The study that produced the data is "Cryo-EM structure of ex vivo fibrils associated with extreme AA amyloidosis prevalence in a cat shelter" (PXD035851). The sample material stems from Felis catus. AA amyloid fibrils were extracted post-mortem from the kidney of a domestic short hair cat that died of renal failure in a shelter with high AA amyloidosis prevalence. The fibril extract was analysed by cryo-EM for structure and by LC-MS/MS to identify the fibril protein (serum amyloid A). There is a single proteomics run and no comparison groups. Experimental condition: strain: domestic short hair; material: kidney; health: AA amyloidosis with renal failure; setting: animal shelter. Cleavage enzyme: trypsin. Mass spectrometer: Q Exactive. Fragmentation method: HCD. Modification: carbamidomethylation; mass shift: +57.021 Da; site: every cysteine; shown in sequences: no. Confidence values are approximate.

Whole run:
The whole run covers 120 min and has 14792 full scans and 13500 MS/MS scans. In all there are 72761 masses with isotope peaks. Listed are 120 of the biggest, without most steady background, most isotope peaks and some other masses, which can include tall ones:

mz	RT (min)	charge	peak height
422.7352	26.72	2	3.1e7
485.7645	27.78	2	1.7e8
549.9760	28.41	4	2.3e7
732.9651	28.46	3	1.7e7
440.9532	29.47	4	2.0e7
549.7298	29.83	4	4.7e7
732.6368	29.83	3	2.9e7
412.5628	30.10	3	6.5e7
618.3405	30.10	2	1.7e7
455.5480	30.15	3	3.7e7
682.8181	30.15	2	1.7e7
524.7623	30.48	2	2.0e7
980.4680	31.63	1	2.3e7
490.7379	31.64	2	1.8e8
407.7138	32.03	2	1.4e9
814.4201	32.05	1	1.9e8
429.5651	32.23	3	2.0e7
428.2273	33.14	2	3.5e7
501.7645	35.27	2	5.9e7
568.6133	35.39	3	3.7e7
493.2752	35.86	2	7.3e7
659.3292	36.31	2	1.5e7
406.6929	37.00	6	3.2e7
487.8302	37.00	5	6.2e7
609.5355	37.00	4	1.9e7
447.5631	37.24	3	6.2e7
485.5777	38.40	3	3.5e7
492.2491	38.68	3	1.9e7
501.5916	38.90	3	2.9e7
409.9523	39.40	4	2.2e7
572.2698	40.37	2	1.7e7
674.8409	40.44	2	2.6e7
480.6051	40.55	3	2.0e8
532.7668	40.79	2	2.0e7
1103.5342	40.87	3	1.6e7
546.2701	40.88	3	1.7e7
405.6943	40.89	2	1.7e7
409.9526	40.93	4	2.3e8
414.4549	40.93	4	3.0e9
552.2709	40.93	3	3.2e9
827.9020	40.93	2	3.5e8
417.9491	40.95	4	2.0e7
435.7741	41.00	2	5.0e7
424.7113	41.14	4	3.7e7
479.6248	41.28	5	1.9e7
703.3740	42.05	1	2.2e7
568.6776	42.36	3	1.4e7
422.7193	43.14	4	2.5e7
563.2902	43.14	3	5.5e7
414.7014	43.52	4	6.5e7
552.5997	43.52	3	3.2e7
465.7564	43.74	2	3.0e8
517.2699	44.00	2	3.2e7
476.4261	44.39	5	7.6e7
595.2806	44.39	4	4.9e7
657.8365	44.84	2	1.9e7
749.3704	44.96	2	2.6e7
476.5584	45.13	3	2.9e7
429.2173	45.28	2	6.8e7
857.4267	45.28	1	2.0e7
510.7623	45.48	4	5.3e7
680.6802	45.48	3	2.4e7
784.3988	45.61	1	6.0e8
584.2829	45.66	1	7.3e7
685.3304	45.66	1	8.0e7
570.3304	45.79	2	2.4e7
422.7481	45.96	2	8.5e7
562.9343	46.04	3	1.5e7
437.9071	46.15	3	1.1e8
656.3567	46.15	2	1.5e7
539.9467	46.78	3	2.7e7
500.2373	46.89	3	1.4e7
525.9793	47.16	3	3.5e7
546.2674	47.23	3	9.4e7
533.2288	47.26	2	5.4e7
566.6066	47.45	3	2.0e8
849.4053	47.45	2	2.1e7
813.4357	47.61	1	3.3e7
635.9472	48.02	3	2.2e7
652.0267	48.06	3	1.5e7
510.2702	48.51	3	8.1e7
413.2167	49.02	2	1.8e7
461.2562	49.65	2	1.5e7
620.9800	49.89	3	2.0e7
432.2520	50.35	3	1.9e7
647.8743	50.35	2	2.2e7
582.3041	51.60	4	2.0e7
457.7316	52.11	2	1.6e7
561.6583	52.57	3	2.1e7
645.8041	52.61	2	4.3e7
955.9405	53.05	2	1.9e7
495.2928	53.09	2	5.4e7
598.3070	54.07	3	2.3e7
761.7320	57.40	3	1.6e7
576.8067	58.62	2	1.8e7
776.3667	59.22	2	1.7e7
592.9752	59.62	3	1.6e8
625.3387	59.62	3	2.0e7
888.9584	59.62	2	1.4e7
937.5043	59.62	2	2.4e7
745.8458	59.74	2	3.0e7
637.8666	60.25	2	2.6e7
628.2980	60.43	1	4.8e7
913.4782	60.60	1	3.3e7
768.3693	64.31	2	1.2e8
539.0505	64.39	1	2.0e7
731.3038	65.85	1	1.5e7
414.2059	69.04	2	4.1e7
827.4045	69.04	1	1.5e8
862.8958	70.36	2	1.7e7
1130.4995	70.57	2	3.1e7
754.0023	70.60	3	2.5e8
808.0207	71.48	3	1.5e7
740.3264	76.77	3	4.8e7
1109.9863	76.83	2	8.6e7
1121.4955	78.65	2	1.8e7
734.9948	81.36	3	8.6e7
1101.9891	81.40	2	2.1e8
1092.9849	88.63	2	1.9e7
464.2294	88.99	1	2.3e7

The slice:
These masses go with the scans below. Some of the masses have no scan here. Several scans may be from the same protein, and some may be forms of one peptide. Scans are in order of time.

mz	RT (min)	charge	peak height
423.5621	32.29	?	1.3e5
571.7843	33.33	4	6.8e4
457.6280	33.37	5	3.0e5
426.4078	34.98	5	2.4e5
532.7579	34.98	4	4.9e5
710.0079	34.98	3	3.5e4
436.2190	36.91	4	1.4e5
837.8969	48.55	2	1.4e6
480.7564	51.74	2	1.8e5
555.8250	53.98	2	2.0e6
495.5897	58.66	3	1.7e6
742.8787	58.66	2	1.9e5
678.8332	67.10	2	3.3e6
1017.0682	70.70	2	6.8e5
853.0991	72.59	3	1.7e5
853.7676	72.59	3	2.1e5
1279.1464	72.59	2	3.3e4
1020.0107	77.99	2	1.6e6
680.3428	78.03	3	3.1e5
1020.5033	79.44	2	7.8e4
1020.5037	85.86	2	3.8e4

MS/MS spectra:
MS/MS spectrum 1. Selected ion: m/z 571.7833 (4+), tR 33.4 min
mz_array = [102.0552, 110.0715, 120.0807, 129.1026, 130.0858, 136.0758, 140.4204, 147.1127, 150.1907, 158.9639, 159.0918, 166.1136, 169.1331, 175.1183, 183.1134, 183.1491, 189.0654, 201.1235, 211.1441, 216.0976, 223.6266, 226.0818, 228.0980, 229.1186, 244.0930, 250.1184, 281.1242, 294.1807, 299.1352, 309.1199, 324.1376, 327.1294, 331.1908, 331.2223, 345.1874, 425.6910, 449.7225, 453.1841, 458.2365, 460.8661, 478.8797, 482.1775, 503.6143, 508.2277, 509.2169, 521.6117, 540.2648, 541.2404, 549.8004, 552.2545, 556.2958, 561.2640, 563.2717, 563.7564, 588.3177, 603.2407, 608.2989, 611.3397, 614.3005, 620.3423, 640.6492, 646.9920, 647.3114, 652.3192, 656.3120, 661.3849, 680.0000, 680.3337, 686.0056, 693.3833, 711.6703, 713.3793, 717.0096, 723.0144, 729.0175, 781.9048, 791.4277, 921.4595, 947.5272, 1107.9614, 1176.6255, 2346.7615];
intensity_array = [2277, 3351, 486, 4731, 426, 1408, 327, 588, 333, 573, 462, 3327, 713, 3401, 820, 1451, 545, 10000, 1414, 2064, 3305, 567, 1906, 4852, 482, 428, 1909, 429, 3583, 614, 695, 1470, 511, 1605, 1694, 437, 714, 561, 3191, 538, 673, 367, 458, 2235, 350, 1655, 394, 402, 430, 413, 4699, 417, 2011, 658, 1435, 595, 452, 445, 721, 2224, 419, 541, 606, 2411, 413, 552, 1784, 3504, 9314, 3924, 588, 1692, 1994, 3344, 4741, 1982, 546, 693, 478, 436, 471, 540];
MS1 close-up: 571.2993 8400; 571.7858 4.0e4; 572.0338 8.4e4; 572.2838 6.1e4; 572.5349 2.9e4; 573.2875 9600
Candidate sequences:
  VETNYDHWKPVPEKDDRR (confidence 0.99)
Peak assignments: [(175.12, "y1"), (331.22, "y2"), (166.11, "y2^2"), (223.63, "y3^2"), (561.26, "y4"), (345.19, "y5^2"), (458.24, "y7^2"), (556.30, "y9^2"), (620.34, "y10^2"), (713.38, "y11^2"), (781.90, "y12^2"), (521.61, "y12^3"), (614.30, "y14^3"), (652.32, "y15^3"), (686.01, "y16^3"), (729.02, "y17^3"), (229.12, "b2"), (449.72, "y7-NH3^2"), (611.34, "y10-H2O^2"), (201.12, "a2"), (216.10, "TN internal"), (294.18, "PVP internal"), (102.06, "Imm-E"), (110.07, "Imm-H"), (136.08, "Imm-Y"), (159.09, "Imm-W")]

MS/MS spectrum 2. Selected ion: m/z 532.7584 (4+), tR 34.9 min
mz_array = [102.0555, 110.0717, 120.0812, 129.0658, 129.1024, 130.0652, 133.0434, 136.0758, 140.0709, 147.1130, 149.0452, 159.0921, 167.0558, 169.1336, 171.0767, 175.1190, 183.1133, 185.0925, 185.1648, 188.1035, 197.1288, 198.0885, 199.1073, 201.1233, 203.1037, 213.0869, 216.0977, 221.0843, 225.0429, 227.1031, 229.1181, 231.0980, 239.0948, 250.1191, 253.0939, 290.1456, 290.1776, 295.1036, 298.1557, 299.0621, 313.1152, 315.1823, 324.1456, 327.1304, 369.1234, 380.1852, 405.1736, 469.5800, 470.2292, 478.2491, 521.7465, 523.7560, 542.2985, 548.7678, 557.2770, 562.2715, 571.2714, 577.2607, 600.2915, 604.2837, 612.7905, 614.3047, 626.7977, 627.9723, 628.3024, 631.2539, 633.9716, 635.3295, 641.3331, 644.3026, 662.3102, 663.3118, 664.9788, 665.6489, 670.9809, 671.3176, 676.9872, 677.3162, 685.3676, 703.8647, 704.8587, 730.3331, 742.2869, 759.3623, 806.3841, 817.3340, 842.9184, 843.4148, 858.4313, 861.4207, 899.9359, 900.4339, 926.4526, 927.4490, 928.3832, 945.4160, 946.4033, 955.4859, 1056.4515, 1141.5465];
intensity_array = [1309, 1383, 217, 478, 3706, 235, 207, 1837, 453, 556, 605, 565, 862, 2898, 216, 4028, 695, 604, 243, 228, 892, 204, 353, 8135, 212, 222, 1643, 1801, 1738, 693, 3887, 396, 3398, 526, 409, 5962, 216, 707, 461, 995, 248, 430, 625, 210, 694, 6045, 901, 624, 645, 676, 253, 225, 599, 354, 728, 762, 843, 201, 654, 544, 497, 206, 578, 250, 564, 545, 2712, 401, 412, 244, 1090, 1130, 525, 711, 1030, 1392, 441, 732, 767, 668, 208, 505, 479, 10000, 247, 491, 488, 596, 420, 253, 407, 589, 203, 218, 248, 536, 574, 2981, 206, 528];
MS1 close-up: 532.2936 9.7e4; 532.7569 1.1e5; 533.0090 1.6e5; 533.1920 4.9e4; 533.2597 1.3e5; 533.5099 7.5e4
Against scan 1, the neutral mass is about 156.10 Da lighter. The peaks in common include scan 1's b2 and y1. Shifted by that mass, divided by the ion's charge: scan 1's y4 to 405.17 (y3 here), y7^2 to 380.19 (y6^2 here), y9^2 to 478.25 (y8^2 here), y10^2 to 542.30 (y9^2 here), y11^2 to 635.33 (y10^2 here).
Candidate sequences:
  VETNYDHWKPVPEKDDR (confidence 0.99)
Peak assignments: [(175.12, "y1"), (290.15, "y2"), (405.17, "y3"), (662.31, "y5"), (759.36, "y6"), (380.19, "y6^2"), (858.43, "y7"), (955.49, "y8"), (478.25, "y8^2"), (542.30, "y9^2"), (635.33, "y10^2"), (703.86, "y11^2"), (469.58, "y11^3"), (842.92, "y13^2"), (562.27, "y13^3"), (899.94, "y14^2"), (600.29, "y14^3"), (633.97, "y15^3"), (676.99, "y16^3"), (229.12, "b2"), (644.30, "y5-H2O"), (626.80, "b10-H2O^2"), (201.12, "a2"), (169.13, "PV-CO internal"), (188.10, "TN-CO internal"), (197.13, "PV internal"), (198.09, "TN-H2O internal"), (199.11, "PE-CO internal"), (203.10, "ET-CO internal"), (213.09, "ET-H2O internal"), (216.10, "TN internal"), (227.10, "PE internal"), (231.10, "ET internal"), (253.09, "DH internal"), (315.18, "WK internal"), (324.15, "HW internal"), (102.06, "Imm-E"), (110.07, "Imm-H"), (136.08, "Imm-Y"), (159.09, "Imm-W"), (677.32, "y16^3 M+1"), (843.41, "y13^2 M+1"), (900.43, "y14^2 M+1")]

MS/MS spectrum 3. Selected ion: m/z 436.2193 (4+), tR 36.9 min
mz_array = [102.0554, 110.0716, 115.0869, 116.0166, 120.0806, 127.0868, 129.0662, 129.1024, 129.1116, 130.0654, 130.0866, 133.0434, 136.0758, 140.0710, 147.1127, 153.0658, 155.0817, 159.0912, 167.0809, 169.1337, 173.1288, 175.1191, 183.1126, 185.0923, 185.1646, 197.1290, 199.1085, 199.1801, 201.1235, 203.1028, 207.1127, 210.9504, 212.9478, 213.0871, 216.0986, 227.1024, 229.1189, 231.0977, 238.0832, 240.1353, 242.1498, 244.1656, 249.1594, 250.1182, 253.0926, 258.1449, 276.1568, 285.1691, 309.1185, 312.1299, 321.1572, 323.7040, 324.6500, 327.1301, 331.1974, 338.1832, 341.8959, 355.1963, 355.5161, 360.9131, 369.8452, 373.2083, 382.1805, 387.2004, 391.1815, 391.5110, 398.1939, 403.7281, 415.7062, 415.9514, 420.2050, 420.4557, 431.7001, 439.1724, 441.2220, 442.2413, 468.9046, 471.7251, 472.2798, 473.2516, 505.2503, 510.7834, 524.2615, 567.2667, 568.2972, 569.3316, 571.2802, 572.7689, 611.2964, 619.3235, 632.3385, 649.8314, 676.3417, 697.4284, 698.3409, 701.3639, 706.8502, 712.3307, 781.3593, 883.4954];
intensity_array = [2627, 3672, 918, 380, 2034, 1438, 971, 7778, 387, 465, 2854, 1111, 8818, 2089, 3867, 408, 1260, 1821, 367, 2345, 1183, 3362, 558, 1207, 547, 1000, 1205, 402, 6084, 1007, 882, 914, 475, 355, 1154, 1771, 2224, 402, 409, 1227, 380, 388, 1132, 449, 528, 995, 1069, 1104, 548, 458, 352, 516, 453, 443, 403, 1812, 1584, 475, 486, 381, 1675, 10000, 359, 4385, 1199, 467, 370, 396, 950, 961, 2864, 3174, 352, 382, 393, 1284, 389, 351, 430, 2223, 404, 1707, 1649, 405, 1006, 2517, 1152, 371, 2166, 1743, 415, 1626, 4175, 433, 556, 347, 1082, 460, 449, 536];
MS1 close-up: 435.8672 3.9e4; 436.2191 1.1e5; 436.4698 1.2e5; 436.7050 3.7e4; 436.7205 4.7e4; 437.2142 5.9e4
Against scan 2, this peptide measures about 386.16 Da lighter. Recurring here: that scan's b2. Moved by the same mass, divided by the ion's charge: scan 2's y5 to 276.16 (y2 here), y6 to 373.21 (y3 here), y7 to 472.28 (y4 here), y8 to 569.33 (y5 here), y8^2 to 285.17 (y5^2 here).
Candidate sequences:
  VETNYDHWKPVPEK (confidence 0.99)
Peak assignments: [(147.11, "y1"), (276.16, "y2"), (373.21, "y3"), (472.28, "y4"), (569.33, "y5"), (285.17, "y5^2"), (697.43, "y6"), (883.50, "y7"), (510.78, "y8^2"), (568.30, "y9^2"), (649.83, "y10^2"), (706.85, "y11^2"), (505.25, "y12^3"), (229.12, "b2"), (129.10, "y1-H2O"), (130.09, "y1-NH3"), (258.14, "y2-H2O"), (355.20, "y3-H2O"), (698.34, "y11-NH3^2"), (201.12, "a2"), (439.17, "DHW internal"), (567.27, "DHWK internal"), (102.06, "Imm-E"), (110.07, "Imm-H"), (136.08, "Imm-Y"), (159.09, "Imm-W")]

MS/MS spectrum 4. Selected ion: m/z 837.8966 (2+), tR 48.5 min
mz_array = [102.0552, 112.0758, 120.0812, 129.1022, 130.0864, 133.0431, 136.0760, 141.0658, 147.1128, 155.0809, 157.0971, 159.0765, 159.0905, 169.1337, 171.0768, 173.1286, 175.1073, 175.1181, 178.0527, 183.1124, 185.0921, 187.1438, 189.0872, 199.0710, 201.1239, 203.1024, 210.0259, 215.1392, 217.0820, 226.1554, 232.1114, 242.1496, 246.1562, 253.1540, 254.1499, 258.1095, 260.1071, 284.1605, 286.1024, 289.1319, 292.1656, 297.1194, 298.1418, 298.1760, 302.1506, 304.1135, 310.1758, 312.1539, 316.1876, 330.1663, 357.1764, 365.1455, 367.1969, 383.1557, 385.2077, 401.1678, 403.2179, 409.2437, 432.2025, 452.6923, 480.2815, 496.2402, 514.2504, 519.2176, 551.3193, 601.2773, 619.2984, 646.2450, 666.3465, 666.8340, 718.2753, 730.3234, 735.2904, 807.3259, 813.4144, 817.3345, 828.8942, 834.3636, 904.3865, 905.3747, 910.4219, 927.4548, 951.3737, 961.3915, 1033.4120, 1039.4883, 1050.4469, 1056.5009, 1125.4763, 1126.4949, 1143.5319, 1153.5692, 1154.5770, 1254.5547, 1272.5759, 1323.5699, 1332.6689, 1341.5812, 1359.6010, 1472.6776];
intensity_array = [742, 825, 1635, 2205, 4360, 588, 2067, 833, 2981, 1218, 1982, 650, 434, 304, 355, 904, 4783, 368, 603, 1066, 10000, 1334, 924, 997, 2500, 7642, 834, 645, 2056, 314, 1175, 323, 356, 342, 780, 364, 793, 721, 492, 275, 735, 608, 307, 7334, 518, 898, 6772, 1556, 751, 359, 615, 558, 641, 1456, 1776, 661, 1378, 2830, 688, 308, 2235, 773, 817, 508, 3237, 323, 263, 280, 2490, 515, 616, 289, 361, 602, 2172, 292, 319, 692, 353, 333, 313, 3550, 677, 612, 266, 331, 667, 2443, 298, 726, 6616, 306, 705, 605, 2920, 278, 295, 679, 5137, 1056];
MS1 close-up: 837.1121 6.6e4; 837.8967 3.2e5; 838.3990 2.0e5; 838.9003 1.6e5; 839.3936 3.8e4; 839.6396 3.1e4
Candidate sequences:
  TTLSESENFDAAVYK (confidence 0.99)
Peak assignments: [(147.11, "y1"), (310.18, "y2"), (409.24, "y3"), (480.28, "y4"), (551.32, "y5"), (666.35, "y6"), (813.41, "y7"), (927.45, "y8"), (1056.50, "y9"), (1143.53, "y10"), (1272.58, "y11"), (1359.60, "y12"), (1472.68, "y13"), (203.10, "b2"), (316.19, "b3"), (403.22, "b4"), (619.30, "b6"), (129.10, "y1-H2O"), (130.09, "y1-NH3"), (292.17, "y2-H2O"), (910.42, "y8-NH3"), (1126.49, "y10-NH3"), (1254.55, "y11-H2O"), (185.09, "b2-H2O"), (298.18, "b3-H2O"), (385.21, "b4-H2O"), (514.25, "b5-H2O"), (601.28, "b6-H2O"), (730.32, "b7-H2O"), (175.11, "a2"), (828.89, "precursor-H2O^2"), (173.13, "LS-CO internal"), (183.11, "LS-H2O internal"), (187.14, "TL-CO internal"), (189.09, "SE-CO internal"), (199.07, "SE-H2O internal"), (201.12, "LS internal"), (215.14, "TL internal"), (217.08, "SE internal"), (242.15, "AAV internal"), (258.11, "DAA internal"), (286.10, "SES-H2O internal"), (304.11, "SES internal"), (312.15, "LSE-H2O internal"), (330.17, "LSE internal"), (357.18, "DAAV internal"), (102.06, "Imm-E"), (120.08, "Imm-F"), (136.08, "Imm-Y")]

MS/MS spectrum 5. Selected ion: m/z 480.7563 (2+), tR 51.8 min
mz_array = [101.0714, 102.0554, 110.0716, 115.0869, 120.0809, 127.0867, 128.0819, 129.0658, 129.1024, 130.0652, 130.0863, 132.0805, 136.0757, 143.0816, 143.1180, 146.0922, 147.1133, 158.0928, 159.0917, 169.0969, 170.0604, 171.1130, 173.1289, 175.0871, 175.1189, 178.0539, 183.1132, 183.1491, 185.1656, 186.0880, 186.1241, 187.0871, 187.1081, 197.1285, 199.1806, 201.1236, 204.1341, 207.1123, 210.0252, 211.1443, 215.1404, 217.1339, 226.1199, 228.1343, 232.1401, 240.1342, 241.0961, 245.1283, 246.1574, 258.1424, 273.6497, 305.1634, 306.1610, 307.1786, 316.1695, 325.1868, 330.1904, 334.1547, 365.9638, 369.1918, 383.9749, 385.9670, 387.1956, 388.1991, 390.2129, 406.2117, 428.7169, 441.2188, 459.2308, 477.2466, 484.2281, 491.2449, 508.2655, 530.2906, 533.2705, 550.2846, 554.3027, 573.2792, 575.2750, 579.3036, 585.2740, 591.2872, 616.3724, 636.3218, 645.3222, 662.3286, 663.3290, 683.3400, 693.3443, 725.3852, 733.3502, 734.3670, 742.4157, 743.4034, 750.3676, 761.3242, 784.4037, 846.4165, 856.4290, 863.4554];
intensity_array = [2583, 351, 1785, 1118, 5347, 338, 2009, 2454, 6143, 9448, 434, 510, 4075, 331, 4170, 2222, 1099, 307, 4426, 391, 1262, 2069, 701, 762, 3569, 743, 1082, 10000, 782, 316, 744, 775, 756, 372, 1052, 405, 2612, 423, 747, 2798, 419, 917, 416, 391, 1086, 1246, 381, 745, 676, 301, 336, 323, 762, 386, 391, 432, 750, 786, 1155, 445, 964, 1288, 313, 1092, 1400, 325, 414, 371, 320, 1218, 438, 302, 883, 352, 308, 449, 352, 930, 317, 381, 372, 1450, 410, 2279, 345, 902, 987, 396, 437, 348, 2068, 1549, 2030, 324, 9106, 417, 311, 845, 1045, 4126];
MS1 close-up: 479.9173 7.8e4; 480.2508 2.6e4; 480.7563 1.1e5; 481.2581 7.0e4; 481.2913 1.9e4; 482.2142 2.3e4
Candidate sequences:
  PLNGAWFR (confidence 0.99)
Peak assignments: [(175.12, "y1"), (508.27, "y3"), (579.30, "y4"), (636.32, "y5"), (750.37, "y6"), (863.46, "y7"), (211.14, "b2"), (325.19, "b3"), (158.09, "y1-NH3"), (305.16, "y2-NH3"), (491.24, "y3-NH3"), (307.18, "b3-H2O"), (183.15, "a2"), (120.08, "Imm-F"), (159.09, "Imm-W")]

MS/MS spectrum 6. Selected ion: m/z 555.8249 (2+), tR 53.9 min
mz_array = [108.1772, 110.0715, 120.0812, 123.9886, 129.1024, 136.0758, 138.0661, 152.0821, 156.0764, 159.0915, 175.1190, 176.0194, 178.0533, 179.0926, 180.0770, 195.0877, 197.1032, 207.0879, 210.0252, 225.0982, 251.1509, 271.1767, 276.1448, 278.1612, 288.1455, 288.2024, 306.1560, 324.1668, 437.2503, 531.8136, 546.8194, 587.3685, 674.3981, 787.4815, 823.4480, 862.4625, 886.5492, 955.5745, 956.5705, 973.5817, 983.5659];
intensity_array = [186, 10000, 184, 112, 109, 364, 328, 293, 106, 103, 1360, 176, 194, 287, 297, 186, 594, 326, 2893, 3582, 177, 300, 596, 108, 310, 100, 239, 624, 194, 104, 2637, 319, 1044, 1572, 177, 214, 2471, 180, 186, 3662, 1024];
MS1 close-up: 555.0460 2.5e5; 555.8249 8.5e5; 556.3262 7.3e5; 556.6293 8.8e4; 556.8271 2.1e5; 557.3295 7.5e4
Candidate sequences:
  HSVISWLIR (confidence 0.99)
Peak assignments: [(175.12, "y1"), (288.20, "y2"), (587.37, "y4"), (674.40, "y5"), (787.48, "y6"), (886.55, "y7"), (973.58, "y8"), (225.10, "b2"), (324.17, "b3"), (437.25, "b4"), (823.45, "b7"), (271.18, "y2-NH3"), (955.57, "y8-H2O"), (207.09, "b2-H2O"), (306.16, "b3-H2O"), (197.10, "a2"), (546.82, "precursor-H2O^2"), (110.07, "Imm-H"), (159.09, "Imm-W"), (956.57, "y8-H2O M+1")]

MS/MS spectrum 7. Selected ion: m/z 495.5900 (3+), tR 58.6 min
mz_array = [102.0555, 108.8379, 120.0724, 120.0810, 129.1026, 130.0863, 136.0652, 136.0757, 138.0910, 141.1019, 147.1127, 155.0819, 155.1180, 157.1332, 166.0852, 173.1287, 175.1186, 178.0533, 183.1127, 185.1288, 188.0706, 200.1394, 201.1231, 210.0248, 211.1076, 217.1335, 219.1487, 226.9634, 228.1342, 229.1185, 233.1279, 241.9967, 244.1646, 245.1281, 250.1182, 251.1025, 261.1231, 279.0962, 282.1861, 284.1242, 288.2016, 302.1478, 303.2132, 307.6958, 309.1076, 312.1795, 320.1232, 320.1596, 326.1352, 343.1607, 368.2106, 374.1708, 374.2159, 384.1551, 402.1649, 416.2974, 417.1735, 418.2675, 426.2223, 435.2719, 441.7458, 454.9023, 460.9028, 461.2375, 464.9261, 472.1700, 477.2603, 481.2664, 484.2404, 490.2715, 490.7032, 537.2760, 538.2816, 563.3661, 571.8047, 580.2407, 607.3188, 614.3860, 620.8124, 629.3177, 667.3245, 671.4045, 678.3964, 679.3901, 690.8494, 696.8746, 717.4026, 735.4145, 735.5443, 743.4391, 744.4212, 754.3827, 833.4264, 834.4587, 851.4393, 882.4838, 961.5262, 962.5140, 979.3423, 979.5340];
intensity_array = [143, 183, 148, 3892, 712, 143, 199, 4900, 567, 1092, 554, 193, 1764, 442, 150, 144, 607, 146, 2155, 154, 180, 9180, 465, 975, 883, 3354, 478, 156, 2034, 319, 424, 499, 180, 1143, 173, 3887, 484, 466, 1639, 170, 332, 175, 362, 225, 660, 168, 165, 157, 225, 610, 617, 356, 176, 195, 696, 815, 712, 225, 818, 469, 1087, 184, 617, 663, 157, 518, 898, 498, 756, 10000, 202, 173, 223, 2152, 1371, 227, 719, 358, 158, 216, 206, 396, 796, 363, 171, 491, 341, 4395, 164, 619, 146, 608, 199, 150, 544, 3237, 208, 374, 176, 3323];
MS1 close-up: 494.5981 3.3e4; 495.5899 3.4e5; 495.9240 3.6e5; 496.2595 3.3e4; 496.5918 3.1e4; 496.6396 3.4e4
Candidate sequences:
  NLDYPFGDFLRK (confidence 0.99)
Peak assignments: [(147.11, "y1"), (303.21, "y2"), (416.30, "y3"), (563.37, "y4"), (282.19, "y4^2"), (678.40, "y5"), (735.41, "y6"), (368.21, "y6^2"), (882.48, "y7"), (441.75, "y7^2"), (979.53, "y8"), (490.27, "y8^2"), (571.80, "y9^2"), (629.32, "y10^2"), (228.13, "b2"), (343.16, "b3"), (129.10, "y1-H2O"), (130.09, "y1-NH3"), (717.40, "y6-H2O"), (961.53, "y8-H2O"), (962.51, "y8-NH3"), (481.27, "y8-H2O^2"), (211.11, "b2-NH3"), (326.14, "b3-NH3"), (200.14, "a2"), (201.12, "LD-CO internal"), (217.13, "PF-CO internal"), (229.12, "LD internal"), (233.13, "YP-CO internal"), (245.13, "PF internal"), (251.10, "DY-CO internal"), (261.12, "YP internal"), (279.10, "DY internal"), (302.15, "PFG internal"), (320.12, "FGD internal"), (417.17, "PFGD internal"), (120.08, "Imm-F"), (136.08, "Imm-Y")]

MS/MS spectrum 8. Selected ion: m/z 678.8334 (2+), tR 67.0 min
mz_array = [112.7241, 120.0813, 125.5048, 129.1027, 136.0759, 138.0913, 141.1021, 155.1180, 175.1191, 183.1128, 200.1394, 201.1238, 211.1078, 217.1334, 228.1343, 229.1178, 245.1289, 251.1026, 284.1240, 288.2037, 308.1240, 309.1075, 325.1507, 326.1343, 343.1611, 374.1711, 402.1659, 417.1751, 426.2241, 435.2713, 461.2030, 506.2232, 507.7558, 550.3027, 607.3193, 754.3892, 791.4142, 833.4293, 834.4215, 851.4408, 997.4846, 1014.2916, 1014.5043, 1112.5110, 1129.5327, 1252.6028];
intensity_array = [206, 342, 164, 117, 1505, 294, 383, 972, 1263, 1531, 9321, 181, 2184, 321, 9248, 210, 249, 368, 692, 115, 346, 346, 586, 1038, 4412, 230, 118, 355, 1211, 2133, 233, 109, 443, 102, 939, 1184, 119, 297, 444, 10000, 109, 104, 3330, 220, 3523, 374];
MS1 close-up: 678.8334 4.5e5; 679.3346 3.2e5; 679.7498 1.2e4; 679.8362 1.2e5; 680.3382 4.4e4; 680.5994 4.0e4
Compared with scan 7, this peptide measures about 128.10 Da lighter. The peaks in common include scan 7's b2 and b3. Moved by the same mass: that scan's y2 to 175.12 (y1 here), y3 to 288.20 (y2 here), y4 to 435.27 (y3 here), y5 to 550.30 (y4 here), y6 to 607.32 (y5 here).
Candidate sequences:
  NLDYPFGDFLR (confidence 0.99)
Peak assignments: [(175.12, "y1"), (288.20, "y2"), (435.27, "y3"), (550.30, "y4"), (607.32, "y5"), (754.39, "y6"), (851.44, "y7"), (426.22, "y7^2"), (1014.50, "y8"), (507.76, "y8^2"), (1129.53, "y9"), (228.13, "b2"), (343.16, "b3"), (506.22, "b4"), (833.43, "y7-H2O"), (834.42, "y7-NH3"), (997.48, "y8-NH3"), (1112.51, "y9-NH3"), (211.11, "b2-NH3"), (325.15, "b3-H2O"), (326.13, "b3-NH3"), (200.14, "a2"), (201.12, "LD-CO internal"), (217.13, "PF-CO internal"), (229.12, "LD internal"), (245.13, "PF internal"), (417.18, "PFGD internal"), (120.08, "Imm-F"), (136.08, "Imm-Y")]

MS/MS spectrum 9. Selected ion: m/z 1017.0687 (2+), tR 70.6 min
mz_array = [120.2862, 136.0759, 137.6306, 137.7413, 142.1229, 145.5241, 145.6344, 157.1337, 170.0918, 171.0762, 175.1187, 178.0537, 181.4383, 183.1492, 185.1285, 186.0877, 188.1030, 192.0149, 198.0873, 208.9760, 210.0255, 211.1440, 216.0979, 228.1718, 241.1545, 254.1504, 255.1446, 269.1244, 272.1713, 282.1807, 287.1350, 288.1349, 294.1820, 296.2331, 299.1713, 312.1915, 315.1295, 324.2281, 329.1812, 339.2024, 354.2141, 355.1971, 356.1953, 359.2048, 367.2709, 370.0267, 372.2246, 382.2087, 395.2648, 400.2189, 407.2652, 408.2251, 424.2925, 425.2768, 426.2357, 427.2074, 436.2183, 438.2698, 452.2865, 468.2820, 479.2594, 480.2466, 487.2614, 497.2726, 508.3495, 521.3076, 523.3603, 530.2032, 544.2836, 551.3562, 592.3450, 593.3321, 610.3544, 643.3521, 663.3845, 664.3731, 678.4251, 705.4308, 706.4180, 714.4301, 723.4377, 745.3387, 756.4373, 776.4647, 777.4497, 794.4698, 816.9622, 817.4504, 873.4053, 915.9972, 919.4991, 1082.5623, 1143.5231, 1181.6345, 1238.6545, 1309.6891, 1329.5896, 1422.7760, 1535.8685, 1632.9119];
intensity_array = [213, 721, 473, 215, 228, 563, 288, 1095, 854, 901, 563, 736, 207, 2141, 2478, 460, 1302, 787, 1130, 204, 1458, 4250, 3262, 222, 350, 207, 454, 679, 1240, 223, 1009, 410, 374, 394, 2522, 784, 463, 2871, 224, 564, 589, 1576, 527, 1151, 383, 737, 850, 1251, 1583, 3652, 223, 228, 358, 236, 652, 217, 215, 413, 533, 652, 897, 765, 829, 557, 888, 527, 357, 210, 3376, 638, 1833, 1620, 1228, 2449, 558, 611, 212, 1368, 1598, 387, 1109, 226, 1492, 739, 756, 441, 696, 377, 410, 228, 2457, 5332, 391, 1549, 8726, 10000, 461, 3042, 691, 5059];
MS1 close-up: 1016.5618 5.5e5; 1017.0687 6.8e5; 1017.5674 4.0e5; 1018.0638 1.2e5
Candidate sequences:
  LANTPLIAGVYYIVGGASPR picked at isotope +1 (confidence 0.99)
Peak assignments: [(175.12, "y1"), (272.17, "y2"), (359.20, "y3"), (487.26, "y5"), (544.28, "y6"), (643.35, "y7"), (756.44, "y8"), (919.50, "y9"), (1082.56, "y10"), (1181.63, "y11"), (1238.65, "y12"), (1309.69, "y13"), (1422.78, "y14"), (1535.87, "y15"), (1632.91, "y16"), (816.96, "y16^2"), (185.13, "b2"), (299.17, "b3"), (400.22, "b4"), (497.27, "b5"), (610.35, "b6"), (723.44, "b7"), (794.47, "b8"), (255.14, "y2-NH3"), (916.00, "y18-NH3^2"), (382.21, "b4-H2O"), (479.26, "b5-H2O"), (480.25, "b5-NH3"), (592.35, "b6-H2O"), (593.33, "b6-NH3"), (705.43, "b7-H2O"), (706.42, "b7-NH3"), (776.46, "b8-H2O"), (777.45, "b8-NH3"), (157.13, "a2"), (372.22, "a4"), (183.15, "PL-CO internal"), (186.09, "AN internal"), (188.10, "NT-CO internal"), (198.09, "NT-H2O internal"), (211.14, "PL internal"), (216.10, "NT internal"), (269.12, "ANT-H2O internal"), (287.14, "ANT internal"), (294.18, "TPL-H2O internal"), (312.19, "TPL internal"), (324.23, "PLI internal"), (395.26, "PLIA internal"), (425.28, "TPLI internal"), (426.24, "NTPL internal"), (452.29, "PLIAG internal"), (551.36, "PLIAGV internal"), (136.08, "Imm-Y")]

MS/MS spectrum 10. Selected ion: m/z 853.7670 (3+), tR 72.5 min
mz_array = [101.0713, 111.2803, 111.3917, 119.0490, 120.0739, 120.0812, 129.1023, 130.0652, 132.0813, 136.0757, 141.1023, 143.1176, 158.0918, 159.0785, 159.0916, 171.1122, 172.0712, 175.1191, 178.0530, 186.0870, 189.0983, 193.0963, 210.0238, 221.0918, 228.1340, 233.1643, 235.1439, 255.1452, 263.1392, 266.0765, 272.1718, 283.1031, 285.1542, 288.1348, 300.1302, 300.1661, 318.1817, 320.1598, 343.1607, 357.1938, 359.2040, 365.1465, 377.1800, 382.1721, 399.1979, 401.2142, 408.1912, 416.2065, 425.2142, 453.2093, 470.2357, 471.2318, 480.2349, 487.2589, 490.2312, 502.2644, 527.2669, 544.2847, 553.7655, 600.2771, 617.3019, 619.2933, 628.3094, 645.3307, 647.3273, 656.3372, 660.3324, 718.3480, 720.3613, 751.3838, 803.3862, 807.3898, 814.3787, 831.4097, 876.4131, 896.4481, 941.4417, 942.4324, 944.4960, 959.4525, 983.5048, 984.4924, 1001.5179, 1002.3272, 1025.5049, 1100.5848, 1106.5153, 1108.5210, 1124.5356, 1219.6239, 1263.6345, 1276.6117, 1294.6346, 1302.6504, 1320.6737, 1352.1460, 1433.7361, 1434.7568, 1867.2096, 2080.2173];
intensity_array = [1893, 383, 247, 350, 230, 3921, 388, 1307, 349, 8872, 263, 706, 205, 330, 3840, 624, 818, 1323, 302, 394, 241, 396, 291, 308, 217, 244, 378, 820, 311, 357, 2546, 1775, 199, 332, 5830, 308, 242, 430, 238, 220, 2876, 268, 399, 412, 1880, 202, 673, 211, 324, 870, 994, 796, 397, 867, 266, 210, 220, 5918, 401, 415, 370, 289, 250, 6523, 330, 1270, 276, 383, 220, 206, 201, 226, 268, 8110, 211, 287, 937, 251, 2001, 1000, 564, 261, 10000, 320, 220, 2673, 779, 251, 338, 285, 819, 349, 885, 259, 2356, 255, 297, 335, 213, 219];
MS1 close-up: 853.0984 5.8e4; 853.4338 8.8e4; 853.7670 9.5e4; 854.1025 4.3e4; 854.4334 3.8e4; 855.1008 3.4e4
Candidate sequences:
  NGQVAFTGTTFIGYVGLWTGQSPR picked at isotope +2 (confidence 0.99)
Peak assignments: [(175.12, "y1"), (272.17, "y2"), (359.20, "y3"), (487.26, "y4"), (544.28, "y5"), (645.33, "y6"), (831.41, "y7"), (416.21, "y7^2"), (944.50, "y8"), (1001.52, "y9"), (1100.58, "y10"), (1263.63, "y11"), (1320.67, "y12"), (1433.74, "y13"), (172.07, "b2"), (300.13, "b3"), (399.20, "b4"), (470.24, "b5"), (617.30, "b6"), (718.35, "b7"), (876.41, "b9"), (1124.54, "b11"), (1294.63, "b13"), (158.09, "y1-NH3"), (255.15, "y2-NH3"), (628.31, "y6-NH3"), (814.38, "y7-NH3"), (983.50, "y9-H2O"), (984.49, "y9-NH3"), (1302.65, "y12-H2O"), (283.10, "b3-NH3"), (382.17, "b4-NH3"), (453.21, "b5-NH3"), (600.28, "b6-NH3"), (959.45, "b10-H2O"), (1106.52, "b11-H2O"), (1219.62, "b12-H2O"), (1276.61, "b13-H2O"), (143.12, "VA-CO internal"), (171.11, "VA internal"), (186.09, "GQ internal"), (193.10, "GY-CO internal"), (221.09, "GY internal"), (228.13, "QV internal"), (235.14, "YV-CO internal"), (263.14, "YV internal"), (285.15, "GQV internal"), (288.13, "WT internal"), (318.18, "VAF internal"), (320.16, "AFT internal"), (357.19, "GLW internal"), (377.18, "AFTG internal"), (101.07, "Imm-Q"), (120.08, "Imm-F"), (136.08, "Imm-Y"), (159.09, "Imm-W")]

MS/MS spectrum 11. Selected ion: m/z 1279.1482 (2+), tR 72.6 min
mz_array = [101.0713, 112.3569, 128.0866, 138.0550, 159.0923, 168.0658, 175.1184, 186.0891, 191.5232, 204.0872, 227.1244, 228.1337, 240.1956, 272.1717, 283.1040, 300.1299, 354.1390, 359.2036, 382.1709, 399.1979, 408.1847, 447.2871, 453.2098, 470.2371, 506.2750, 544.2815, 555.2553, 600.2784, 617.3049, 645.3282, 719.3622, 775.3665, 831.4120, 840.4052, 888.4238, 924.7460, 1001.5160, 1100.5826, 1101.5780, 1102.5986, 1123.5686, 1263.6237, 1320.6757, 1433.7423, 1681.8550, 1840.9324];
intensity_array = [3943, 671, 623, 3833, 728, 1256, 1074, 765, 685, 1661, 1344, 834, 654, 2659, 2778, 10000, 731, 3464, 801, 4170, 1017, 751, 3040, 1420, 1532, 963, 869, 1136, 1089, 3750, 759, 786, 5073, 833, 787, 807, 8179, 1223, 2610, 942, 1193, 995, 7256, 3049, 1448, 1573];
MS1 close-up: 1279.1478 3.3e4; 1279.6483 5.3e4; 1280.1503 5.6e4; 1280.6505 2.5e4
Candidate sequences:
  NGQVAFTGTTFIGYVGLWTGQSPR (confidence 0.99)
Peak assignments: [(175.12, "y1"), (272.17, "y2"), (359.20, "y3"), (544.28, "y5"), (645.33, "y6"), (831.41, "y7"), (1001.52, "y9"), (1100.58, "y10"), (1263.62, "y11"), (1320.68, "y12"), (1433.74, "y13"), (1681.86, "y15"), (300.13, "b3"), (399.20, "b4"), (470.24, "b5"), (617.30, "b6"), (775.37, "b8"), (283.10, "b3-NH3"), (382.17, "b4-NH3"), (453.21, "b5-NH3"), (600.28, "b6-NH3"), (186.09, "GQ internal"), (228.13, "QV internal"), (101.07, "Imm-Q"), (159.09, "Imm-W")]

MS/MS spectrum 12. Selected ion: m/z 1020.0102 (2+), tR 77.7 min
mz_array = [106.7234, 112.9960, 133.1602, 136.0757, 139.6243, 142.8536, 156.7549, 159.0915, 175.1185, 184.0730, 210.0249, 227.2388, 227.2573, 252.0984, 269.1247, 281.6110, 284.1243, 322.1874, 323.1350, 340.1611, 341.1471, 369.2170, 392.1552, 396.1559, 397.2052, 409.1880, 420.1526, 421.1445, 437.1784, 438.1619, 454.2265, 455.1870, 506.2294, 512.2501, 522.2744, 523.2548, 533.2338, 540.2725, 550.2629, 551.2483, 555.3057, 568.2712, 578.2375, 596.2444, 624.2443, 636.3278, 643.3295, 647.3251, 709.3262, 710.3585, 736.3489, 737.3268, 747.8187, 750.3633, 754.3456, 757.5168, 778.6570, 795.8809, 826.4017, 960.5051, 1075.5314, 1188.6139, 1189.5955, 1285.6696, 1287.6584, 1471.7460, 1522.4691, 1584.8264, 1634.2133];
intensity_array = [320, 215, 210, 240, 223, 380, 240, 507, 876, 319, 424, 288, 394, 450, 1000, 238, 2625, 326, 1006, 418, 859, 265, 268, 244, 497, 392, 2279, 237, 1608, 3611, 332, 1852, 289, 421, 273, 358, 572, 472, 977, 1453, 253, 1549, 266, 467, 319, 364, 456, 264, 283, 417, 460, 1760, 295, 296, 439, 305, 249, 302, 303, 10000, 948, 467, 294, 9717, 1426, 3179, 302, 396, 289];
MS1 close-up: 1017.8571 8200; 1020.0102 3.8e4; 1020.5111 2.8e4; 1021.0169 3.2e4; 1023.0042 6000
Against scan 5, the neutral mass is about 1078.51 Da heavier. The peaks in common include scan 5's y1, y5 and y6.
Candidate sequences:
  NGPADIWPLDPLNGAWFR (confidence 0.99)
Peak assignments: [(175.12, "y1"), (322.19, "y2"), (636.33, "y5"), (750.36, "y6"), (960.51, "y8"), (1075.53, "y9"), (1188.61, "y10"), (1285.67, "y11"), (643.33, "y11^2"), (1471.75, "y12"), (1584.83, "y13"), (269.12, "b3"), (340.16, "b4"), (455.19, "b5"), (568.27, "b6"), (754.35, "b7"), (252.10, "b3-NH3"), (323.14, "b4-NH3"), (437.18, "b5-H2O"), (438.16, "b5-NH3"), (550.26, "b6-H2O"), (551.25, "b6-NH3"), (736.35, "b7-H2O"), (737.33, "b7-NH3"), (284.12, "PAD internal"), (341.15, "GPAD internal"), (397.21, "PADI internal"), (512.25, "DIWP internal"), (159.09, "Imm-W")]

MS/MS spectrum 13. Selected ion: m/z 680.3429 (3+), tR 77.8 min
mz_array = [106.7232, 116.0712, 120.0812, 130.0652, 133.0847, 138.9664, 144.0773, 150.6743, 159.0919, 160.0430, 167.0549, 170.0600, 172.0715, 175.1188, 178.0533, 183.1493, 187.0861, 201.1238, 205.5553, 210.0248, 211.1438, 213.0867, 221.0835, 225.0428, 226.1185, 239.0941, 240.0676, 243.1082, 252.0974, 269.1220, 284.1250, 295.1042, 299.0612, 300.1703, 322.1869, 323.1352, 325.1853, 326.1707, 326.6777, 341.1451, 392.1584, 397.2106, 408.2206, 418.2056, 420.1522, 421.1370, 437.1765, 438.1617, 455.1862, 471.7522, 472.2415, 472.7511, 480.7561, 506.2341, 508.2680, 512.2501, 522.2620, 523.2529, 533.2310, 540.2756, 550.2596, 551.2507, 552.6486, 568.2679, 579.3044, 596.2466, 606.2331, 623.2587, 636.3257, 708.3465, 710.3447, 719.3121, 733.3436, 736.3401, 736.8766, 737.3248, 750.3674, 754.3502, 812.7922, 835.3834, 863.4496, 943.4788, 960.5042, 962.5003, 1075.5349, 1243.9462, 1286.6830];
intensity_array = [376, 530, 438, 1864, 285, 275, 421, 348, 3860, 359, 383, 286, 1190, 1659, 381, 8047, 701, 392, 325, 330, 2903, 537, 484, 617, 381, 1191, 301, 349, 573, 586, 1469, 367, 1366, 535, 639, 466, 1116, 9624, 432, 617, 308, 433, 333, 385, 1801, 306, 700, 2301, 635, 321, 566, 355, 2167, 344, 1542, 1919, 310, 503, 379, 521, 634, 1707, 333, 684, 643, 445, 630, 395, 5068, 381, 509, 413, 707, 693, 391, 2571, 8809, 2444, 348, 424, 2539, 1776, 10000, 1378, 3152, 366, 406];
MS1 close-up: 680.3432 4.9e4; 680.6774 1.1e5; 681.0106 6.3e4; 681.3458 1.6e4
The same neutral mass as scan 12, at another charge and at about the same time. Shared peaks include scan 12's b6, b7, y1, y2, y5, y6, y8 and y9.
Candidate sequences:
  NGPADIWPLDPLNGAWFR (confidence 0.99)
Peak assignments: [(175.12, "y1"), (322.19, "y2"), (508.27, "y3"), (579.30, "y4"), (636.33, "y5"), (750.37, "y6"), (863.45, "y7"), (960.50, "y8"), (480.76, "y8^2"), (1075.53, "y9"), (172.07, "b2"), (269.12, "b3"), (455.19, "b5"), (568.27, "b6"), (754.35, "b7"), (733.34, "y6-NH3"), (943.48, "y8-NH3"), (472.24, "y8-NH3^2"), (252.10, "b3-NH3"), (323.14, "b4-NH3"), (437.18, "b5-H2O"), (438.16, "b5-NH3"), (550.26, "b6-H2O"), (551.25, "b6-NH3"), (736.34, "b7-H2O"), (737.32, "b7-NH3"), (144.08, "a2"), (540.28, "a6"), (183.15, "PL-CO internal"), (211.14, "PL internal"), (213.09, "DP internal"), (226.12, "GPA internal"), (243.11, "NGA internal"), (284.13, "PAD internal"), (300.17, "IW internal"), (325.19, "PLN internal"), (326.17, "PLD internal"), (341.15, "GPAD internal"), (397.21, "PADI internal"), (512.25, "DIWP internal"), (120.08, "Imm-F"), (159.09, "Imm-W")]

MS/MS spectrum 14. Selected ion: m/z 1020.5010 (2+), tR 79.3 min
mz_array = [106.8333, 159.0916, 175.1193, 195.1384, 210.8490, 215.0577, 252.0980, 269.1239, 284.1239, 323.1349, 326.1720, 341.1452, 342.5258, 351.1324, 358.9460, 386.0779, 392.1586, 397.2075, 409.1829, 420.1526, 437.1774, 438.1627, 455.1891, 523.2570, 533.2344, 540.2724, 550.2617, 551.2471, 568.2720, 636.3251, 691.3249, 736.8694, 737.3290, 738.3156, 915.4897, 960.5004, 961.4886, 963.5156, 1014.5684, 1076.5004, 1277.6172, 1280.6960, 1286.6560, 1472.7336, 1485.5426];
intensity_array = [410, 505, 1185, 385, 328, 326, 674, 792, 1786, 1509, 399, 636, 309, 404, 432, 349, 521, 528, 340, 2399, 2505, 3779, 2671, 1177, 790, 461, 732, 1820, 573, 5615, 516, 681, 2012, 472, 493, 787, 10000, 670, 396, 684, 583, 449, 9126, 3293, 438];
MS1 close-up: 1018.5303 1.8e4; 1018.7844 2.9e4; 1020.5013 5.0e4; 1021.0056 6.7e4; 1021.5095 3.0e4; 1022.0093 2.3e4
Compared with scan 13, this peptide measures about 0.98 Da heavier. The peaks in common include scan 13's b3, b5, b6, y1 and y5. Shifted by that mass: that scan's y8 to 961.49.
Candidate sequences:
  NGPADIWPLDPLN(deam)GAWFR (confidence 0.90)
Peak assignments: [(175.12, "y1"), (636.33, "y5"), (961.49, "y8"), (1286.66, "y11"), (1472.73, "y12"), (736.87, "y12^2"), (269.12, "b3"), (455.19, "b5"), (568.27, "b6"), (252.10, "b3-NH3"), (323.13, "b4-NH3"), (437.18, "b5-H2O"), (438.16, "b5-NH3"), (550.26, "b6-H2O"), (551.25, "b6-NH3"), (737.33, "b7-NH3"), (284.12, "PAD internal"), (326.17, "PLD internal"), (341.15, "GPAD internal"), (397.21, "PADI internal"), (159.09, "Imm-W")]

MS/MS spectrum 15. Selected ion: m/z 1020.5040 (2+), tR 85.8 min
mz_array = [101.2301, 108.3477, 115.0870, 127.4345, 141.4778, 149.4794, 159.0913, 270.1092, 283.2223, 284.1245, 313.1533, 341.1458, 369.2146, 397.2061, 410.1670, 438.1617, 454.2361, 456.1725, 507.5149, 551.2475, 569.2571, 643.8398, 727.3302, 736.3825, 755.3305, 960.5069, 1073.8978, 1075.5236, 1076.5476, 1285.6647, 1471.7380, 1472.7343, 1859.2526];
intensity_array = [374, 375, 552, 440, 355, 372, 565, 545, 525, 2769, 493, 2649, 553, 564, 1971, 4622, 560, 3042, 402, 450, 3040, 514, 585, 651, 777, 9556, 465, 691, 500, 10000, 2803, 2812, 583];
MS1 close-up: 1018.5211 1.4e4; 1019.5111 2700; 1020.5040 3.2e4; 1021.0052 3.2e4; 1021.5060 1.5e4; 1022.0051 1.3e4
Against scan 13, the neutral mass is about 0.99 Da heavier. Shared peaks include scan 13's y8 and y9. Moved by the same mass: scan 13's b3 to 270.11, b5 to 456.17, b6 to 569.26, b7 to 755.33.
Candidate sequences:
  N(deam)GPADIWPLDPLNGAWFR (confidence 0.90)
Peak assignments: [(960.51, "y8"), (1075.52, "y9"), (1285.66, "y11"), (1471.74, "y12"), (736.38, "y12^2"), (270.11, "b3"), (341.15, "b4"), (456.17, "b5"), (569.26, "b6"), (755.33, "b7"), (438.16, "b5-H2O"), (551.25, "b6-H2O"), (313.15, "a4"), (284.12, "PAD internal"), (397.21, "PADI internal"), (159.09, "Imm-W"), (1472.73, "y12 M+1")]

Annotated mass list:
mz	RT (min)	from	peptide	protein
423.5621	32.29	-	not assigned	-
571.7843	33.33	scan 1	VETNYDHWKPVPEKDDRR	NAAA
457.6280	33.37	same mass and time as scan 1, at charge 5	VETNYDHWKPVPEKDDRR	NAAA
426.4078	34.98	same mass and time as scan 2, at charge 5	VETNYDHWKPVPEKDDR	NAAA
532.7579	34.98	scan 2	VETNYDHWKPVPEKDDR	NAAA
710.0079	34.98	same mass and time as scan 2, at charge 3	VETNYDHWKPVPEKDDR	NAAA
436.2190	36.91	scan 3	VETNYDHWKPVPEK	NAAA
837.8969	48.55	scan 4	TTLSESENFDAAVYK	NAAA
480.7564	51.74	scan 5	PLNGAWFR	NAAA
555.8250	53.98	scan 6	HSVISWLIR	NAAA
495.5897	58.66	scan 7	NLDYPFGDFLRK	NAAA
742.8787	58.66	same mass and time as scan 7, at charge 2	NLDYPFGDFLRK	NAAA
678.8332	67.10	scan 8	NLDYPFGDFLR	NAAA
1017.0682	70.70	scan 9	LANTPLIAGVYYIVGGASPR picked at isotope +1	NAAA
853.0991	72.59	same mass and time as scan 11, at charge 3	NGQVAFTGTTFIGYVGLWTGQSPR	NAAA
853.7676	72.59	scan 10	NGQVAFTGTTFIGYVGLWTGQSPR picked at isotope +2	NAAA
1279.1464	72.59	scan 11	NGQVAFTGTTFIGYVGLWTGQSPR	NAAA
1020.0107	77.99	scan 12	NGPADIWPLDPLNGAWFR	NAAA
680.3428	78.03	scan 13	NGPADIWPLDPLNGAWFR	NAAA
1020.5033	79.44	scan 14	NGPADIWPLDPLN(deam)GAWFR	NAAA
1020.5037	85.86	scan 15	N(deam)GPADIWPLDPLNGAWFR	NAAA

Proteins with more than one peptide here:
- Scans 1, 2, 3, 4, 5, 6, 7, 8, 9, 10, 11, 12, 13, 14 and 15: 11 peptides of N-acylethanolamine-hydrolyzing acid amidase (NAAA, A0ABI7X3P4). These scans cover residues 142-153, 163-186, 212-255 and 265-300 of its 357 residues.